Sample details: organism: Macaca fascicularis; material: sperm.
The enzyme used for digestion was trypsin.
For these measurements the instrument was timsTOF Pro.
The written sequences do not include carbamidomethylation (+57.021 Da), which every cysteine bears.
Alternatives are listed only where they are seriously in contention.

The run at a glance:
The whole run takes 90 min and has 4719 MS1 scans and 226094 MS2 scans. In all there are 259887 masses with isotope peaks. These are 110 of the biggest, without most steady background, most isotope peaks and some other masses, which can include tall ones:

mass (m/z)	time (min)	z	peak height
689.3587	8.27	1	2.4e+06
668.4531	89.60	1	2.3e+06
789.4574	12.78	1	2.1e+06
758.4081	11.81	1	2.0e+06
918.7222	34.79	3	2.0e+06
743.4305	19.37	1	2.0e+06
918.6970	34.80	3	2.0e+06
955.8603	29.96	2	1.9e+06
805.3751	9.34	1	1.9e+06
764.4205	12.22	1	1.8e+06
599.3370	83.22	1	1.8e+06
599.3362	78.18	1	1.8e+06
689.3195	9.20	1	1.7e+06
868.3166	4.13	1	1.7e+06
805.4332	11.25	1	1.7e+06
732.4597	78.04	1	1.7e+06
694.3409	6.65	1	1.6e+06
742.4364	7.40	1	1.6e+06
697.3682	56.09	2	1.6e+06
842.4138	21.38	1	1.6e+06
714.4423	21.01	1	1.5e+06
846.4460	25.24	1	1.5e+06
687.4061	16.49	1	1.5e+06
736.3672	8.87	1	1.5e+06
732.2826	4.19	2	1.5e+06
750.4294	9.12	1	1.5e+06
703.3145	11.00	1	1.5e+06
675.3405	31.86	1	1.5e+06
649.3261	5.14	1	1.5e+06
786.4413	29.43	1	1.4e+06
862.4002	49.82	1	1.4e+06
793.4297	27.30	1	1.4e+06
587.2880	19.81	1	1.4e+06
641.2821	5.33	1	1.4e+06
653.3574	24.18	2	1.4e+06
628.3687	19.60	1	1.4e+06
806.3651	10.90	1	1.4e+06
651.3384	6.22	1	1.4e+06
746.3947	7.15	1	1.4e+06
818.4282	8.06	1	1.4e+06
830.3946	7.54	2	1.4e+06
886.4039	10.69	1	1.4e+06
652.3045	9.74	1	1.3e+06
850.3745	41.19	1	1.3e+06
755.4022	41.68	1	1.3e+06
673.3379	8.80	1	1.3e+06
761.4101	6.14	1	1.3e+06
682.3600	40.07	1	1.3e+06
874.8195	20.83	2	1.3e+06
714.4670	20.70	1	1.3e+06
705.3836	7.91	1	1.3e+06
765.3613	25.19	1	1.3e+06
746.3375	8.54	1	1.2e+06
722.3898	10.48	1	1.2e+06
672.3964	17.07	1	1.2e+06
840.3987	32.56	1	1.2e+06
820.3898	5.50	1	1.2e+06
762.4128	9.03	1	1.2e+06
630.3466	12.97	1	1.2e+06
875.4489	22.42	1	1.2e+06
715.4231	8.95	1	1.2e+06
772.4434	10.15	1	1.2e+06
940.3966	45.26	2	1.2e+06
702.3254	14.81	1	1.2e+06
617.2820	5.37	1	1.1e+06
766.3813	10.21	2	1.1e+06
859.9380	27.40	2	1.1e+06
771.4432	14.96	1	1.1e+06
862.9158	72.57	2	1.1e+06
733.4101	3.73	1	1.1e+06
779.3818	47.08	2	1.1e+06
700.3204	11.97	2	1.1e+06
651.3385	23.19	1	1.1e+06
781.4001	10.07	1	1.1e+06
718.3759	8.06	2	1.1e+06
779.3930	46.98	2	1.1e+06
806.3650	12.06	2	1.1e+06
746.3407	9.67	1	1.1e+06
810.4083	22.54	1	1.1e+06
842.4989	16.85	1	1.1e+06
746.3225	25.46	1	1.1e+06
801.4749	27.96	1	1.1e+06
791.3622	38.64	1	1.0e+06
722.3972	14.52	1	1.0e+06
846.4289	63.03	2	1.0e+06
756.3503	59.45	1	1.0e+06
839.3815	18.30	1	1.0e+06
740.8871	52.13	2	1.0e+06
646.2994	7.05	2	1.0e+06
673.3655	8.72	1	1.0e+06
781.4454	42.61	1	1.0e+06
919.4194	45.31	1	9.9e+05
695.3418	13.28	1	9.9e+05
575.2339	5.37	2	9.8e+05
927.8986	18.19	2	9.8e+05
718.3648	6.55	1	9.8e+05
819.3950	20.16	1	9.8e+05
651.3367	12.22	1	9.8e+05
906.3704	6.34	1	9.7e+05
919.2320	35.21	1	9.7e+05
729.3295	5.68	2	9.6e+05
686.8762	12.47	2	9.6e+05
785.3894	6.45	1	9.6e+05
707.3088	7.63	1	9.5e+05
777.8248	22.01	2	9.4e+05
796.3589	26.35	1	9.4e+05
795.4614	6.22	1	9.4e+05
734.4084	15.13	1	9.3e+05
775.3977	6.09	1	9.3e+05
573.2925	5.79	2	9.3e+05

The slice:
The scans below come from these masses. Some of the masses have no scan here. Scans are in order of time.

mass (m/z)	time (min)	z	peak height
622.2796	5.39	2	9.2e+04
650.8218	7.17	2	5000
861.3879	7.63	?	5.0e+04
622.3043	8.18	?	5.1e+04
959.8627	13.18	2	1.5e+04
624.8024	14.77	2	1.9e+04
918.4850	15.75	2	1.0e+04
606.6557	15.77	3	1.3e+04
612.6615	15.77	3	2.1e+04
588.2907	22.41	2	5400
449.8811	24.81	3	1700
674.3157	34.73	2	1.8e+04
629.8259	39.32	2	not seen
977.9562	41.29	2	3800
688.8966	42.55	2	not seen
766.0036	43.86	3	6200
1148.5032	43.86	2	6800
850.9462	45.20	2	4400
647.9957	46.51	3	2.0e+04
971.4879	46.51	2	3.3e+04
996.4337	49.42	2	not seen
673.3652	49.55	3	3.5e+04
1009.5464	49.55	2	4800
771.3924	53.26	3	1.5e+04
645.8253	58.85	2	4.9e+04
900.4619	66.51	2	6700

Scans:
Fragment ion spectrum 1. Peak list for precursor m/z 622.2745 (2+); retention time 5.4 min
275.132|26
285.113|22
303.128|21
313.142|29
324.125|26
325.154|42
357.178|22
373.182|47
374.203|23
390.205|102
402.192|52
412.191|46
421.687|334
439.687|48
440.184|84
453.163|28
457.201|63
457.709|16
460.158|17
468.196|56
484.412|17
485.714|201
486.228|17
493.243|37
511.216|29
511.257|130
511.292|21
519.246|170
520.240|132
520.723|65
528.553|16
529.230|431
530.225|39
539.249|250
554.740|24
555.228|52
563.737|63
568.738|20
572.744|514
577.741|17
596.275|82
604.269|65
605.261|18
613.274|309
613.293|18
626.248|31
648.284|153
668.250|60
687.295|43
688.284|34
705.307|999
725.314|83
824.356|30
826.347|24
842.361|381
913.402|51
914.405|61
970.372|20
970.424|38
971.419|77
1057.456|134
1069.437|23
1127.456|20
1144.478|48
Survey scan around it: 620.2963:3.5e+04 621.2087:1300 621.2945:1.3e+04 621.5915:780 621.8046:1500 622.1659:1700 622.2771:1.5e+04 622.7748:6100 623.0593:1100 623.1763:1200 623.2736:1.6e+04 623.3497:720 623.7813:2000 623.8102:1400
Peak assignments:
303.128: int. SSGA
313.142: b4-H2O
324.125: int. HGE
373.182: y4-NH3
390.205: y4
402.192: b5
421.687: y8^2
457.201: y9^2
485.714: y10^2
511.257: a6
519.246: y5
520.723: y11-NH3^2
529.230: y11^2
539.249: b6
563.737: y12-H2O^2
572.744: y12^2
596.275: b7
613.274: precursor-H2O^2
648.284: y6
687.295: y7-H2O
688.284: y7-NH3
705.307: y7
725.314: b8
824.356: y8-H2O
842.361: y8
913.402: y9
970.424: y10
1057.456: y11
1069.437: b12
1127.456: y12-NH3
1144.478: y12
Assignment: VSSGAHGEEGSAR (prob. 90%)

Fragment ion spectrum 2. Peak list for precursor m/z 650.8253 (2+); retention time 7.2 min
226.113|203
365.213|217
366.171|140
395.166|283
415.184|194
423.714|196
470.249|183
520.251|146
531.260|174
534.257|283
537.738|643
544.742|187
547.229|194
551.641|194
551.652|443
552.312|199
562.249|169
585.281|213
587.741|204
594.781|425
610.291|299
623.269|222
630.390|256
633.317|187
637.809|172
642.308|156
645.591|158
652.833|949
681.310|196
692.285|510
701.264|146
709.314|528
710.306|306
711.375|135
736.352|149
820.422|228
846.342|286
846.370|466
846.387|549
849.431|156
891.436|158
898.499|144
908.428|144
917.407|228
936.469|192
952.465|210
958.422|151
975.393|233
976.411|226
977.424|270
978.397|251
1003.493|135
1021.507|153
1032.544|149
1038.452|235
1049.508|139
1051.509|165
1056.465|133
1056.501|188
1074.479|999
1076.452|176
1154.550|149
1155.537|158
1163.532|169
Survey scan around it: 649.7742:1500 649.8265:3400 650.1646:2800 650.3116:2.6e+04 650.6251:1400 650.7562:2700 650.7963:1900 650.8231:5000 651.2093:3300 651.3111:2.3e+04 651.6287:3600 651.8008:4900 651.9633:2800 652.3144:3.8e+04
Peak assignments:
395.166: int. EHQ
534.257: b9^2
537.738: y9^2
585.281: y10-H2O^2
642.308: precursor-NH3^2
692.285: y6-NH3
709.314: y6
846.370: y7
849.431: b7
936.469: b8
1049.508: b9-H2O
1056.465: y9-H2O
1074.479: y9
1154.550: b10
Assignment: LIVEHQESMSK (prob. 99%)

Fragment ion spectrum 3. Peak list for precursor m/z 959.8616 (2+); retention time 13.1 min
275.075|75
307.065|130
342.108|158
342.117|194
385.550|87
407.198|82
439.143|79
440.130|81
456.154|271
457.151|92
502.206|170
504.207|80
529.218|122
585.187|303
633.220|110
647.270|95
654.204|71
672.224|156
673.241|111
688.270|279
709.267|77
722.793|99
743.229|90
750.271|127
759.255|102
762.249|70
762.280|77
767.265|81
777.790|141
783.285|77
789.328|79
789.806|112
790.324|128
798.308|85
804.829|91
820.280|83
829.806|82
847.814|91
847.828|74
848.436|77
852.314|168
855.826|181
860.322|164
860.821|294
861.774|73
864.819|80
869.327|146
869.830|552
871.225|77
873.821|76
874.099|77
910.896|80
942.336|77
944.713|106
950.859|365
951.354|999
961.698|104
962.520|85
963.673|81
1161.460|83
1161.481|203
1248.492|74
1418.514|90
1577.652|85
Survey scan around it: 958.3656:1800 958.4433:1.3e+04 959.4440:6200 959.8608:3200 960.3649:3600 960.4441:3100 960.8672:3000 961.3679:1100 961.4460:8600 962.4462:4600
Peak assignments:
342.108: y2
456.154: y3
502.206: b5
585.187: y4
654.204: y5-H2O
672.224: y5
688.270: b7
709.267: y12^2
759.255: y6
789.328: b15^2
860.322: b16-H2O^2
860.821: b16-NH3^2
869.327: b16^2
950.859: precursor-H2O^2
951.354: precursor-NH3^2
1577.652: b15
Assignment: VGDTEGEYHTASSENCY (prob. 99%)

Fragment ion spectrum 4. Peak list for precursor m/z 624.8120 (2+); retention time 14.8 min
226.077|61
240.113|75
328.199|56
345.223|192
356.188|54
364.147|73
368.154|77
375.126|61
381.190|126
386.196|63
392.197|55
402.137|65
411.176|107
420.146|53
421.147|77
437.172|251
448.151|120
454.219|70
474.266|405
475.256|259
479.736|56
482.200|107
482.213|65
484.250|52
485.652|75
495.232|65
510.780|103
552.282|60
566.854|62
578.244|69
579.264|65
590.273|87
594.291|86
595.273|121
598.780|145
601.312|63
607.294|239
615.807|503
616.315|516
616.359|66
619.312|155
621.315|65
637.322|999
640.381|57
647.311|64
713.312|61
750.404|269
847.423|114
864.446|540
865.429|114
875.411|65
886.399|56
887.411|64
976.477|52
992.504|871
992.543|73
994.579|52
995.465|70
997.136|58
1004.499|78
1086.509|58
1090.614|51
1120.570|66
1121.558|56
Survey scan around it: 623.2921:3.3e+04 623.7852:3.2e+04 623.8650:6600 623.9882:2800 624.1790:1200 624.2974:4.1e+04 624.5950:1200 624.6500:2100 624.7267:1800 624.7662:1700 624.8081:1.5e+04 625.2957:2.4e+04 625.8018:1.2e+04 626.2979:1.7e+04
Peak assignments:
328.199: y3-NH3
345.223: y3
356.188: int. QNL
364.147: int. YEA
368.154: b3-NH3
474.266: y4
482.200: b4-NH3
594.291: b5-H2O
595.273: b5-NH3
615.807: precursor-H2O^2
619.312: y5-H2O
637.322: y5
750.404: y6
847.423: y7-NH3
864.446: y7
886.399: b7-H2O
992.504: y8
1120.570: y9
Assignment: QQQNLYEAVR (prob. 99%)

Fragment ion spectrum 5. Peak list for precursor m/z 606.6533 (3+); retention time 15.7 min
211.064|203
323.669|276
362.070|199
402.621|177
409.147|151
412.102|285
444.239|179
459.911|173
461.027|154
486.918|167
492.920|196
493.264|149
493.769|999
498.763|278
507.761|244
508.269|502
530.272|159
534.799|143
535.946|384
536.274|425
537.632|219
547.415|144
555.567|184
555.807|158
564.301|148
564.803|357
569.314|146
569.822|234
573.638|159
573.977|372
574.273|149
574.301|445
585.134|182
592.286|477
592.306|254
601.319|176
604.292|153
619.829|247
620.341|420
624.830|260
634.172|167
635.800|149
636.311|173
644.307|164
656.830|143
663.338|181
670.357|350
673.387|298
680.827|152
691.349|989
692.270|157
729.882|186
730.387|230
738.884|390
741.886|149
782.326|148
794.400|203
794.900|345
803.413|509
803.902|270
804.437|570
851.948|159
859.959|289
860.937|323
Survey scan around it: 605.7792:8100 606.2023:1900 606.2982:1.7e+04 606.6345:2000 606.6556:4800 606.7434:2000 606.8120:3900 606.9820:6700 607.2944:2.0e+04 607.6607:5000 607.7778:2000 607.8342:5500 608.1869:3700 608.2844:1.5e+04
Peak assignments:
498.763: b9-H2O^2
507.761: b9^2
564.301: b10^2
569.314: y11^2
573.638: y16^3
574.273: y6-H2O
592.286: y6
619.829: y12^2
663.338: b6-H2O
670.357: y13^2
691.349: y7
729.882: y14-H2O^2
730.387: y14-NH3^2
738.884: y14^2
794.400: y15-H2O^2
794.900: y15-NH3^2
803.413: y15^2
804.437: y8
859.959: y16^2
Assignment: VLEHTTHT(-18.01)LLVGESATK (prob. 70%) or VLEHTT(-18.01)HTLLVGESATK (prob. 10%) or VLEHT(-18.01)THTLLVGESATK (prob. 5%)

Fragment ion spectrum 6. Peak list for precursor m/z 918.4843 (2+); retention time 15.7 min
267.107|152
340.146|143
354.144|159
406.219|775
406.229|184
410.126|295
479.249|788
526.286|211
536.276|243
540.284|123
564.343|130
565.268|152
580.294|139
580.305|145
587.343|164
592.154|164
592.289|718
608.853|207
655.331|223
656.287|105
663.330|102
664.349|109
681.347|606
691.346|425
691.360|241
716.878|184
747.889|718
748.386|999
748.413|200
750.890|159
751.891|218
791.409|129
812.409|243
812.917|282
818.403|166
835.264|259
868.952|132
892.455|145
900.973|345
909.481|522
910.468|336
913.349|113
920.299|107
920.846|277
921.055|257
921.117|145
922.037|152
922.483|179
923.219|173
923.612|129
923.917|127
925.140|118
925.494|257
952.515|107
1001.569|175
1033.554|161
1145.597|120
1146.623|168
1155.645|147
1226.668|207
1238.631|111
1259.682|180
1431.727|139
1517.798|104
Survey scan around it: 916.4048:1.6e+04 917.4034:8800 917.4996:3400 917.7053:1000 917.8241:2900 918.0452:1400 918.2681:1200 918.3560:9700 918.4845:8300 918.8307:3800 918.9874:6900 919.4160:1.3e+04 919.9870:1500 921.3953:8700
Peak assignments:
406.229: y4
479.249: b4
580.305: b5
592.289: y6
663.330: b6-H2O
681.347: b6
691.360: y7
747.889: y14^2
748.386: y14^2 13C
812.409: y15^2
812.917: y15^2 13C
818.403: b7
868.952: y16^2
909.481: precursor-H2O^2
1001.569: y10-NH3
1155.645: y11
1226.668: b11-H2O
1517.798: b14
Assignment: VLEHTTHTLLVGESATK (prob. 99%)

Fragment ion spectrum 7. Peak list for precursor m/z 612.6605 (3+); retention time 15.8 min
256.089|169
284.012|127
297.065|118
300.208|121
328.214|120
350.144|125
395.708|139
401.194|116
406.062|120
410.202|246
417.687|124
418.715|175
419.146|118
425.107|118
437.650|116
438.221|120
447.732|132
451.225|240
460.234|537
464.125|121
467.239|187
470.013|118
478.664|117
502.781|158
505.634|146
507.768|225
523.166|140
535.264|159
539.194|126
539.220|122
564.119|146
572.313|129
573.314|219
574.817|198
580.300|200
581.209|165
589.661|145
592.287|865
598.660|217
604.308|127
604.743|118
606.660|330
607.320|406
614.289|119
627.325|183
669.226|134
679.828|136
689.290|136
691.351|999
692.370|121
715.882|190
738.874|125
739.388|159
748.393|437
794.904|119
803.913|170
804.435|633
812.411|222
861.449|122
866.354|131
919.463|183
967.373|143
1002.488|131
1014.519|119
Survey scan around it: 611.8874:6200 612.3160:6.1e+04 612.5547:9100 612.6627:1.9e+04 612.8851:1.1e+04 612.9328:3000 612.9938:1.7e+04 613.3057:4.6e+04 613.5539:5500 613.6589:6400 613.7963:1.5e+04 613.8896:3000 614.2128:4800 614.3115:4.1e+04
Same neutral mass as scan 6, in a different charge state and at about the same time. Recurring here: that scan's b5, y6, y7 and y15^2.
Peak assignments:
451.225: b8-H2O^2
460.234: b8^2
507.768: b9-H2O^2
535.264: y5
573.314: b10^2
580.300: b5
592.287: y6
606.660: precursor-H2O^3
691.351: y7
715.882: b13^2
738.874: y14-H2O^2
739.388: y14-NH3^2
794.904: b15^2
803.913: y15-NH3^2
804.435: y8
812.411: y15^2
919.463: b8
1014.519: b9-H2O
Assignment: VLEHTTHTLLVGESATK (prob. 99%)

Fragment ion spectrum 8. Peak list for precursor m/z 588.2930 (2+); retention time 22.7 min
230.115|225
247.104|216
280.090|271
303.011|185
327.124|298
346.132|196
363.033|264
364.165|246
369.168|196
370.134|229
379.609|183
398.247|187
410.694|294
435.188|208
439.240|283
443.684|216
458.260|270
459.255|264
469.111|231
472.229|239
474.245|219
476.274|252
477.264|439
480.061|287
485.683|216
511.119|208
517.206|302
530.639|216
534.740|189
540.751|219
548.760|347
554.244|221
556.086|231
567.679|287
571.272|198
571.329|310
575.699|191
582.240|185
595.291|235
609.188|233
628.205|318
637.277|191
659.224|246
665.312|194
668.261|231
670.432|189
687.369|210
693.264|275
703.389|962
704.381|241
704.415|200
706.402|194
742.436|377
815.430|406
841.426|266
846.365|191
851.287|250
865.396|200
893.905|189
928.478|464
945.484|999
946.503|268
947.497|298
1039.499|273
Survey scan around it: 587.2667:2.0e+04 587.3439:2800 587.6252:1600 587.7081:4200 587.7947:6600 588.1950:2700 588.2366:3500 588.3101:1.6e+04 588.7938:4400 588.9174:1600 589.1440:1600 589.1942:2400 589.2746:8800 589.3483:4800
Peak assignments:
327.124: b3-H2O
458.260: y4-H2O
476.274: y4
703.389: y6
928.478: y8-NH3
945.484: y8
Assignment: TENQNLETVK (prob. 60%)

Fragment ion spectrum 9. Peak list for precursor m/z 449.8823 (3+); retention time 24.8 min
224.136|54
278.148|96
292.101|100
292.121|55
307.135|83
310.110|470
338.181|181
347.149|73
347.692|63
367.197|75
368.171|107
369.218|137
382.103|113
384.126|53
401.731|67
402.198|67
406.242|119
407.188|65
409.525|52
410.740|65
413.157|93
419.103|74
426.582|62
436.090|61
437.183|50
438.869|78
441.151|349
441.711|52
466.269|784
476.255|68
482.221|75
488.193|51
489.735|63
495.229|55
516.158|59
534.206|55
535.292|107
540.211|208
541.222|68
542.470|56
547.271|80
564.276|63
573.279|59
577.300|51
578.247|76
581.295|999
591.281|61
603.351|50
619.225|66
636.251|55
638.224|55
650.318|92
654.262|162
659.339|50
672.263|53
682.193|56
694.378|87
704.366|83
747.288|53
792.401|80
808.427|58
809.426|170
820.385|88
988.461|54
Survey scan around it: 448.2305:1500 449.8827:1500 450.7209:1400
Peak assignments:
292.101: b3-H2O
310.110: b3
338.181: y2
347.692: y5^2
368.171: int. HMV
407.188: int. DKY
413.157: a4
441.151: b4
466.269: y3
540.211: b5
564.276: y4-NH3
578.247: b10-H2O^2
581.295: y4
636.251: b6-H2O
654.262: b6
694.378: y5
808.427: y6
Assignment: DGHMVNLDKYR (prob. 99%)

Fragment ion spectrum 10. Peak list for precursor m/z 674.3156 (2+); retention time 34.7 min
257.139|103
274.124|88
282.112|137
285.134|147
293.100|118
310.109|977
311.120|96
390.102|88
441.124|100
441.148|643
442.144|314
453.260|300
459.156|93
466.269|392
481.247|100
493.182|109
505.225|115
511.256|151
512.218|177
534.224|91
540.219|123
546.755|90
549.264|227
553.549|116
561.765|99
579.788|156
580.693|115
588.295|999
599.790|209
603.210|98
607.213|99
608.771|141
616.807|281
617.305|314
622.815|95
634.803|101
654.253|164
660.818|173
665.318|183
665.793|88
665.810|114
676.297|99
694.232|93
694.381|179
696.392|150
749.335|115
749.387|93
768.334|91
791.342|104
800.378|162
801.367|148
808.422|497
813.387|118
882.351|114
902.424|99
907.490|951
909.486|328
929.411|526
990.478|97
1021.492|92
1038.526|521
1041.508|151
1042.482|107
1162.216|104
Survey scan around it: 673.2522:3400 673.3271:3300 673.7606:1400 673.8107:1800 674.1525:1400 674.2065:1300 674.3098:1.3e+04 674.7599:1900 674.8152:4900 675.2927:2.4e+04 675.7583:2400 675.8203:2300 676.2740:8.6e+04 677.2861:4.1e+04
The same neutral mass as scan 9, in a different charge state, but 10 min later. Shared peaks include scan 9's b3, b4, b5, b6, y3, y5 and y6.
Peak assignments:
282.112: a3
310.109: b3
441.148: b4
466.269: y3
511.256: y8-NH3^2
540.219: b5
579.788: y9-NH3^2
588.295: y9^2
616.807: y10^2
617.305: y10^2 13C
654.253: b6
665.318: precursor-H2O^2
665.810: precursor-NH3^2
694.381: y5
749.335: b7-H2O
808.422: y6
907.490: y7
1021.492: y8-NH3
1038.526: y8
Assignment: DGHMVNLDKYR (prob. 99%)

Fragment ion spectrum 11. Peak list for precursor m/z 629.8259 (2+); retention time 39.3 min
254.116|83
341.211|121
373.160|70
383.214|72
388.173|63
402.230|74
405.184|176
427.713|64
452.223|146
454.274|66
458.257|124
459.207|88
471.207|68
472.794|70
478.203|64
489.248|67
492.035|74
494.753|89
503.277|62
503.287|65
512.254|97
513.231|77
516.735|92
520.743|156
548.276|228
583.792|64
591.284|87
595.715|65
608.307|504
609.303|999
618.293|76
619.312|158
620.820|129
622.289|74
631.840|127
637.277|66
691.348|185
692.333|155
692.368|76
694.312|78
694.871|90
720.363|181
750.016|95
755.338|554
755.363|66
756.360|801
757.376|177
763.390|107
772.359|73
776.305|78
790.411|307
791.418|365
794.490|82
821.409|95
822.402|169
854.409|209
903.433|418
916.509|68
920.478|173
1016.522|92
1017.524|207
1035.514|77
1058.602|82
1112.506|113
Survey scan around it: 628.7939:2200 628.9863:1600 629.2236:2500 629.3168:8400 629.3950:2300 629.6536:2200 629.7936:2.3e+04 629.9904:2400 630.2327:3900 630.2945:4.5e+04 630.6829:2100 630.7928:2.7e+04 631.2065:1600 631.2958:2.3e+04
Peak assignments:
383.214: y3
452.223: y7^2
503.287: b4
512.254: y4
591.284: y5-H2O
609.303: y5
620.820: precursor-H2O^2
756.360: y6
903.433: y7
1016.522: y8
Assignment: ELLFFPEHAR (prob. 99%)

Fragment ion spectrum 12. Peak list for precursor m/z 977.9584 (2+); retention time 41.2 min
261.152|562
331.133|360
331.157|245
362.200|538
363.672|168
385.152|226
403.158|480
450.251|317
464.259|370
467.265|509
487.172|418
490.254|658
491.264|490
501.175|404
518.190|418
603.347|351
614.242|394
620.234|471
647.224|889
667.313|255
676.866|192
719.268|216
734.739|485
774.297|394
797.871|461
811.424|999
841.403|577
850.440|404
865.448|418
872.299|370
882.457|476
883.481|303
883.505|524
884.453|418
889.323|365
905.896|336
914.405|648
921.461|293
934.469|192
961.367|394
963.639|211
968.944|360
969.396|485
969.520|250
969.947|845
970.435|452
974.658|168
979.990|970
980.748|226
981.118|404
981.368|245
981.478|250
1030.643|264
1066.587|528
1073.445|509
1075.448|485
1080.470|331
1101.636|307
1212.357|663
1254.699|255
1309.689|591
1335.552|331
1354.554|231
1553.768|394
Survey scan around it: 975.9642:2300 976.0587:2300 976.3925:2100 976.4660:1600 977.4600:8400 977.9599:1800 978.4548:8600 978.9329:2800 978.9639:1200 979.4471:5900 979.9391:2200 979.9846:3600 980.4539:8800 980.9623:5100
Peak assignments:
261.152: y2
362.200: y3
385.152: b3-H2O
403.158: b3
490.254: y4
518.190: b4
603.347: y5
647.224: b5
811.424: y7
841.403: y16^2
865.448: y8-NH3
872.299: b8-NH3
882.457: y8
889.323: b8
968.944: precursor-H2O^2
1066.587: y10
1073.445: b10
1335.552: b13-NH3
Assignment: CIEDEGGQALAHALQTNK (prob. 99%)

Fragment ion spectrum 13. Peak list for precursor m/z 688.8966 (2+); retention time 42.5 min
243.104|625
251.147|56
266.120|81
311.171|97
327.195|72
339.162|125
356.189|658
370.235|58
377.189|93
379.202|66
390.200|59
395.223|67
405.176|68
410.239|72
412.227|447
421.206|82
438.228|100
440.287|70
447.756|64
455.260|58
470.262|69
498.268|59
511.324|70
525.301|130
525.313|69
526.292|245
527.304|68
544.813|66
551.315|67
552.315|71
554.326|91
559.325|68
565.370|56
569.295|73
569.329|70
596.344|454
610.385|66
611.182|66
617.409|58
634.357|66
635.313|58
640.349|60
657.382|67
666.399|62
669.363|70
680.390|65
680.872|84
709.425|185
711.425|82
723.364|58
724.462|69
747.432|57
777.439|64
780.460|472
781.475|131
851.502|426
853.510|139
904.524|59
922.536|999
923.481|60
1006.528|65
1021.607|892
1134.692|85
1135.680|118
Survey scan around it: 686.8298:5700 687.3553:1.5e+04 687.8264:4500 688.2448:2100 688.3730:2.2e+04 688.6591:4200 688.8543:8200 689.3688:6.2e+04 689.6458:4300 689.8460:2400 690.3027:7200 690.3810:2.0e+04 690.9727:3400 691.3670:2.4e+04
Peak assignments:
243.104: b2
251.147: int. LH
266.120: int. HQ
339.162: b3-NH3
356.189: b3
379.202: int. LHQ
412.227: y3
438.228: b4-NH3
455.260: b4
525.313: y4
526.292: b5
559.325: y11-NH3^2
596.344: y5
680.390: precursor-NH3^2
709.425: y6
780.460: y7
851.502: y8
922.536: y9
1021.607: y10
1134.692: y11
Assignment: NQLVAAALALHQK (prob. 99%)

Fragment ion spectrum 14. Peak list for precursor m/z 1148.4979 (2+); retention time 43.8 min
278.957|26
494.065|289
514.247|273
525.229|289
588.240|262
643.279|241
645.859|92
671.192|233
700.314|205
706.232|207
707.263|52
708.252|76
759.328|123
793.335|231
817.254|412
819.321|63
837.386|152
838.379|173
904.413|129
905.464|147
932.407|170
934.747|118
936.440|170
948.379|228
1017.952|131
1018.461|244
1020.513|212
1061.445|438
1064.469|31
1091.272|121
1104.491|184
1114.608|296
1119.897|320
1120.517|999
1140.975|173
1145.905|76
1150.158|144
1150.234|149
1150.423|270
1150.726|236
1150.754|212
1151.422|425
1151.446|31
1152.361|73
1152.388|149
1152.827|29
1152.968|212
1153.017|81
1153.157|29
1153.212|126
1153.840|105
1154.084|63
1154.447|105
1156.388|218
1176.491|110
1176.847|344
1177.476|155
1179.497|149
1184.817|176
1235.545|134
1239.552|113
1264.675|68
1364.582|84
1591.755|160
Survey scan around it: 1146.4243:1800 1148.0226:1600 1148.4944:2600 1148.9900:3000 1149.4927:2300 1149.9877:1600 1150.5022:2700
Peak assignments:
706.232: b5
819.321: b6
837.386: y8
904.413: a7
932.407: b7
936.440: y9
1017.952: y18^2
1018.461: y18^2 13C
1061.445: b8
1120.517: y11
1176.491: b9
1235.545: y12
1364.582: y13
Assignment: TCHFCLLEDPSVGCISGSEK (prob. 90%)

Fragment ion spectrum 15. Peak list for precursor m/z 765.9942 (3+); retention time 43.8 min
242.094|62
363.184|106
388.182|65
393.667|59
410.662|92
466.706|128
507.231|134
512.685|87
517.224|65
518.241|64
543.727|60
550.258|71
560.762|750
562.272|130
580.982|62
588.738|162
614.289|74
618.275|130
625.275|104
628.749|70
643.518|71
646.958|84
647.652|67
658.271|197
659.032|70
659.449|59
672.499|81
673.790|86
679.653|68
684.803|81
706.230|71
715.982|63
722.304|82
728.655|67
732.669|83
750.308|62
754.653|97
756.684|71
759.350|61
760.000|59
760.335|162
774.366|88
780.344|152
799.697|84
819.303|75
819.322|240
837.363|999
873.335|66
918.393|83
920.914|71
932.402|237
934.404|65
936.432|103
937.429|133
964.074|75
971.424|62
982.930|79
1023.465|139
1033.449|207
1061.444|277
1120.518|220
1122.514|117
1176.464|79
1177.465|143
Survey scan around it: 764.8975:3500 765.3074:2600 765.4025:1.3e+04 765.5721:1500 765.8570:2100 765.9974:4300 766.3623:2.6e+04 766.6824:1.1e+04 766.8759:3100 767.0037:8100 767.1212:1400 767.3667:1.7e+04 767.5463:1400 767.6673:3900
Same neutral mass as scan 14, at another charge and at about the same time. Recurring here: scan 14's b5, b6, b7, b8, y9 and y11.
Peak assignments:
363.184: y3
466.706: b7^2
507.231: y5
560.762: y11^2
588.738: b9^2
614.289: int. PSVGCI
618.275: y12^2
673.790: y13-H2O^2
706.230: b5
760.000: precursor-H2O^3
760.335: precursor-NH3^3
780.344: y7
819.322: b6
837.363: y8
932.402: b7
936.432: y9
1023.465: y10
1033.449: a8
1061.444: b8
1120.518: y11
1176.464: b9
Assignment: TCHFCLLEDPSVGCISGSEK (prob. 99%)

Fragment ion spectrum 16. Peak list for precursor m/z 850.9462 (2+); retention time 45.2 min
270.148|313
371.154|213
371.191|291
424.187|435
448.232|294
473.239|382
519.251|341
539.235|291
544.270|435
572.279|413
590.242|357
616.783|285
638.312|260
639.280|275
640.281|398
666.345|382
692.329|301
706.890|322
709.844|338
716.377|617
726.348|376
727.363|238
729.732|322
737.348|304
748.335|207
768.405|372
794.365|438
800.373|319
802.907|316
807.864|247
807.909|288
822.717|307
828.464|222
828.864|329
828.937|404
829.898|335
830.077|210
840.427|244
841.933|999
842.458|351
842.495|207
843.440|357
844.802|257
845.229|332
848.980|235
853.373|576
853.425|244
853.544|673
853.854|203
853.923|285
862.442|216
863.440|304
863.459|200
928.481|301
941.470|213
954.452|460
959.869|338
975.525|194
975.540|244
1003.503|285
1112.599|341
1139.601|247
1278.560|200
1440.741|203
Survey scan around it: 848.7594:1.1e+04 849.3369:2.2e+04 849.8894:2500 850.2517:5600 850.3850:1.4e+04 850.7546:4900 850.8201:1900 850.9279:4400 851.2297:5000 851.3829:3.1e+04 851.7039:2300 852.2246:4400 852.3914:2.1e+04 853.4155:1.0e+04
Peak assignments:
270.148: b3
371.191: b4
716.377: y13^2
726.348: b7
841.933: precursor-H2O^2
954.452: b9
975.540: y9
1112.599: y10
Assignment: PATTFAHLDATTVLSR (prob. 60%)

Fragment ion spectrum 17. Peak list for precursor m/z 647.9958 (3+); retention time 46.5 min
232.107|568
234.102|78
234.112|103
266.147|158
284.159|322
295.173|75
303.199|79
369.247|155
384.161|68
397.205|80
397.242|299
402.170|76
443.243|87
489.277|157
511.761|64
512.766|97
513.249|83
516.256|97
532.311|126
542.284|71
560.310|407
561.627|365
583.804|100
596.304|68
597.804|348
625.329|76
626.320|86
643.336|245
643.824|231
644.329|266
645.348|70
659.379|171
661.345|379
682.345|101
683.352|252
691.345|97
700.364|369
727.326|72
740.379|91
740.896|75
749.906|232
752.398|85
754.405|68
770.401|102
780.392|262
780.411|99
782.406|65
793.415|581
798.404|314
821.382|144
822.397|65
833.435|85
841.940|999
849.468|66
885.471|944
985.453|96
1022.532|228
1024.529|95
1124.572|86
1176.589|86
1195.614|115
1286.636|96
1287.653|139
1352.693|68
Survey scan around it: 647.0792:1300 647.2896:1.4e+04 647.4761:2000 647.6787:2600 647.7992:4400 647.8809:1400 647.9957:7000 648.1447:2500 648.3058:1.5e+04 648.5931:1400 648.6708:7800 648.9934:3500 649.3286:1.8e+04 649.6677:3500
Peak assignments:
232.107: a2
266.147: int. VPS-H2O
284.159: int. VPS
303.199: y3
384.161: int. YTH-H2O
397.205: int. PEVA
397.242: int. PSVI
402.170: int. YTH
443.243: y8^2
489.277: y4
560.310: y5
561.627: y15^3
643.824: y11^2
644.329: y11^2 13C
659.379: y6
661.345: int. PSVIYT
682.345: int. PEVAWV
700.364: y12^2
740.896: y13-H2O^2
749.906: y13^2
770.401: y7-H2O
793.415: y14^2
833.435: y15-NH3^2
841.940: y15^2
885.471: y8
1022.532: y9
1286.636: y11
Assignment: CVPSVIYTHPEVAWVGK (prob. 99%)

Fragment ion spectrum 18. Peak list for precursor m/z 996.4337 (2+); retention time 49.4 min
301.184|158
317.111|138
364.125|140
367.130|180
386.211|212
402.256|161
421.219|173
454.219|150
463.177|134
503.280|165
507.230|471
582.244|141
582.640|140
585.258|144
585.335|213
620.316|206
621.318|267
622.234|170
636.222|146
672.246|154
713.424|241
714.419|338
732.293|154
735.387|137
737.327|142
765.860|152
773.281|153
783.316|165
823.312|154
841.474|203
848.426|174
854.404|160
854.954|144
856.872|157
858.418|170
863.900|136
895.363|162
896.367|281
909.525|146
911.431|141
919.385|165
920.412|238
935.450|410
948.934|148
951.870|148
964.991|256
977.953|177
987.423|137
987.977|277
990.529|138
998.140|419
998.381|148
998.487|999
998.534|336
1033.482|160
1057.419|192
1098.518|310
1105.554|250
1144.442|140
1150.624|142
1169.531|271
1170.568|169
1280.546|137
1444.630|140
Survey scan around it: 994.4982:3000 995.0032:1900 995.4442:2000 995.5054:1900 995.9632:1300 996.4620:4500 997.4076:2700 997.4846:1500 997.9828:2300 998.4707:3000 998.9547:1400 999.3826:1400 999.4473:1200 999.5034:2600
Peak assignments:
463.177: b4
507.230: y4
620.316: y5
823.312: b7
848.426: y7
856.872: y15-NH3^2
935.450: y8
987.423: precursor-H2O^2
1057.419: b9
1098.518: y9
1105.554: y10-CH4SO
1144.442: b10
1169.531: y10
Assignment: FDEATCVAYSDLIQM(+15.99)GR (prob. 90%)

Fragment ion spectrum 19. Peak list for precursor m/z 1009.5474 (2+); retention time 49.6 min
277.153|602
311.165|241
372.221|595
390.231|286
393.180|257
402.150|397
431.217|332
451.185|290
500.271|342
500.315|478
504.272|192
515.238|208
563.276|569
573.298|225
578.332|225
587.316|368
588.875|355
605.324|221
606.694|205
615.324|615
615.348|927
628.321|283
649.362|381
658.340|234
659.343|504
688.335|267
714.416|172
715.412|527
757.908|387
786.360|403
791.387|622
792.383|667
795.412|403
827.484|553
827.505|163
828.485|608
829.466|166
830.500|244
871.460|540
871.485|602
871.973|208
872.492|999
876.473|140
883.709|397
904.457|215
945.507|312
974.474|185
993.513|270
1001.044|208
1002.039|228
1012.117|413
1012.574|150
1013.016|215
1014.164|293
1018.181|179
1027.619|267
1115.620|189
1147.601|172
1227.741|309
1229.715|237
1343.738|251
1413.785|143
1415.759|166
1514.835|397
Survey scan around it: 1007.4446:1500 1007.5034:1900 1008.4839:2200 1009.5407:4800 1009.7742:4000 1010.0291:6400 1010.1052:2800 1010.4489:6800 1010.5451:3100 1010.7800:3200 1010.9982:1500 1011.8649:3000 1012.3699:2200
Peak assignments:
277.153: b2
372.221: y3
390.231: b3
500.315: y4
504.272: b4
587.316: b5-H2O
605.324: b5
615.348: y5
658.340: b6-H2O
659.343: b6-NH3
714.416: y6
757.908: y14^2
791.387: b7
827.505: y7
871.485: y16^2
872.492: b16^2
876.473: a8
904.457: b8
974.474: b9-NH3
1001.044: precursor-NH3^2
1027.619: y9
1227.741: y11
1413.785: y13
1514.835: y14
Assignment: YIINTADISTVIVDKPQK (prob. 99%)

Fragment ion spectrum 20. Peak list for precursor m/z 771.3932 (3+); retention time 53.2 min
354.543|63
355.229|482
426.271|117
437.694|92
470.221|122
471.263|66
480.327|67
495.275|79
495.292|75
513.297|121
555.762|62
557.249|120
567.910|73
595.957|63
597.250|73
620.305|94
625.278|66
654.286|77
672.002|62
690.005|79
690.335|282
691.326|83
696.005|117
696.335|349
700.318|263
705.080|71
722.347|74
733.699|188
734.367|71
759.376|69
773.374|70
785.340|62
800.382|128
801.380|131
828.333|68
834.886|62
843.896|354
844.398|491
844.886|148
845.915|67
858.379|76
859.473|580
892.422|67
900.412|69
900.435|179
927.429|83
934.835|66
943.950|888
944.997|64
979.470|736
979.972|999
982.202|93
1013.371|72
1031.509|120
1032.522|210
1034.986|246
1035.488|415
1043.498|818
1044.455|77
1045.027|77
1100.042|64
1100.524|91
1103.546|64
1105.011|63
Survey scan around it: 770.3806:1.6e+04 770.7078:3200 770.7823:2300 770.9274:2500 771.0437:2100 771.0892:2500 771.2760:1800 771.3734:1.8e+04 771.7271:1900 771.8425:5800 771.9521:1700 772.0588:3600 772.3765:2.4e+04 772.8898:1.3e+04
Peak assignments:
355.229: b3
426.271: b4
495.292: b5-H2O
513.297: b5
620.305: y11^2
691.326: y12-H2O^2
696.005: y19^3
700.318: y12^2
733.699: y20^3
800.382: y14^2
834.886: y15-H2O^2
843.896: y15^2
844.398: y15^2 13C
859.473: y7
900.435: y16^2
943.950: y17^2
979.470: y18^2
979.972: y18^2 13C
1031.509: y9
1034.986: y19-NH3^2
1035.488: y19-NH3^2 13C
1043.498: y19^2
1100.042: y20^2
Assignment: ILQASLSSLCHAGDPNFNIVR (prob. 99%)

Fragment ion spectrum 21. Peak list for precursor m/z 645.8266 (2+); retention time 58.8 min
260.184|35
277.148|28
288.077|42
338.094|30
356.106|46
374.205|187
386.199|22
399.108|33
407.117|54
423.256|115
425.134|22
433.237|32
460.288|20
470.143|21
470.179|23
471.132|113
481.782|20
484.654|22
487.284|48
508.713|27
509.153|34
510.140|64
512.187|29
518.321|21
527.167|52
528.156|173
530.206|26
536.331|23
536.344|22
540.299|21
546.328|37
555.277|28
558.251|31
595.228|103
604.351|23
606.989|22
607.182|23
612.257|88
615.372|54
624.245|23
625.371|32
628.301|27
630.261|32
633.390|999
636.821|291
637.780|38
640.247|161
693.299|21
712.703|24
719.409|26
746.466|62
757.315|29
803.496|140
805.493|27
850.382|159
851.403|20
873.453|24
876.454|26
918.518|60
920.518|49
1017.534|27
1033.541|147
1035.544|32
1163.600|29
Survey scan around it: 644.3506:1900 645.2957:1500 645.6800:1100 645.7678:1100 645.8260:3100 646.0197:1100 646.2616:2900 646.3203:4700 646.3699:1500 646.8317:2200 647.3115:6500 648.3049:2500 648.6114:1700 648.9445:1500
Peak assignments:
356.106: b3-NH3
374.205: int. PLY
423.256: y3
470.143: b4-H2O
471.132: b4-NH3
487.284: int. IPLY
527.167: b5-H2O
528.156: b5-NH3
536.344: y4
633.390: y5
636.821: precursor-H2O^2
640.247: b6-H2O
746.466: y6
803.496: y7
850.382: b8-H2O
918.518: y8
1033.541: y9
Assignment: QEDDGIPLYLK (prob. 99%)

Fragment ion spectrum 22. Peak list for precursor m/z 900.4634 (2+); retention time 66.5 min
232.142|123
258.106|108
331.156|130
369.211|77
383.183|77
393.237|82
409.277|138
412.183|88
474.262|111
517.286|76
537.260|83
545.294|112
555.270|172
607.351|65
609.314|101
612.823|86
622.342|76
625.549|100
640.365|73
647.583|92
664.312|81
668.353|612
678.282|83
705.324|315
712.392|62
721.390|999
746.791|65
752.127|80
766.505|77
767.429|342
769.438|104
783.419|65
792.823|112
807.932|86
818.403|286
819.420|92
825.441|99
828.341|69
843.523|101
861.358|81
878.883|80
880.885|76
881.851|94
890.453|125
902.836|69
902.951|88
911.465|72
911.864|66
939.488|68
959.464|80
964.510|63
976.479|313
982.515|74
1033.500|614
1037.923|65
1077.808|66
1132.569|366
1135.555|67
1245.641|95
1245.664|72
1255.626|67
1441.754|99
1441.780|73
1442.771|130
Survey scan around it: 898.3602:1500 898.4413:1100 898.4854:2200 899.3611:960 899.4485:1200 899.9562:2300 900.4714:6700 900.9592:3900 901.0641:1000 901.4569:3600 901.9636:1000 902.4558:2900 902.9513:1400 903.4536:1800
Peak assignments:
232.142: y2
258.106: b3
369.211: int. ATPV
409.277: int. PVIV
474.262: y4
537.260: b6-H2O
545.294: y5
555.270: b6
640.365: a7
668.353: b7
705.324: y6
712.392: y14-H2O^2
721.390: y14^2
767.429: b8
818.403: y7
911.465: b10
959.464: y9-NH3
964.510: b11-H2O
976.479: y9
982.515: b11
1033.500: y10
1132.569: y11
1245.664: y12
1255.626: b13
1441.780: y14
Assignment: GEATPVIVGSALCALEGR (prob. 99%)

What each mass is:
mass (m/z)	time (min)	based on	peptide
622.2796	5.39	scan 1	VSSGAHGEEGSAR
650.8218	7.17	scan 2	LIVEHQESMSK
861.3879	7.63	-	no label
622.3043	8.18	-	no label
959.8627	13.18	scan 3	VGDTEGEYHTASSENCY
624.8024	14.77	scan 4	QQQNLYEAVR
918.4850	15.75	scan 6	VLEHTTHTLLVGESATK
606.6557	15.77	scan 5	VLEHTTHT(-18.01)LLVGESATK (site uncertain)
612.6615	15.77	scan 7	VLEHTTHTLLVGESATK
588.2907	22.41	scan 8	TENQNLETVK (uncertain)
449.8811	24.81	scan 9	DGHMVNLDKYR
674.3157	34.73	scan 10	DGHMVNLDKYR
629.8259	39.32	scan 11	ELLFFPEHAR
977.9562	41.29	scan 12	CIEDEGGQALAHALQTNK
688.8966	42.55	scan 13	NQLVAAALALHQK
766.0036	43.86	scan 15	TCHFCLLEDPSVGCISGSEK
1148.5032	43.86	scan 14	TCHFCLLEDPSVGCISGSEK
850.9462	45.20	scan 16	PATTFAHLDATTVLSR (uncertain)
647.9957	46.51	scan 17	CVPSVIYTHPEVAWVGK
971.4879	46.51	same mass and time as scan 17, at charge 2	CVPSVIYTHPEVAWVGK
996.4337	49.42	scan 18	FDEATCVAYSDLIQM(+15.99)GR
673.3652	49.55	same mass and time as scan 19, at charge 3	YIINTADISTVIVDKPQK
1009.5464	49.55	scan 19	YIINTADISTVIVDKPQK
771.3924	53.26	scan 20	ILQASLSSLCHAGDPNFNIVR
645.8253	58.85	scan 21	QEDDGIPLYLK
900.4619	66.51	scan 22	GEATPVIVGSALCALEGR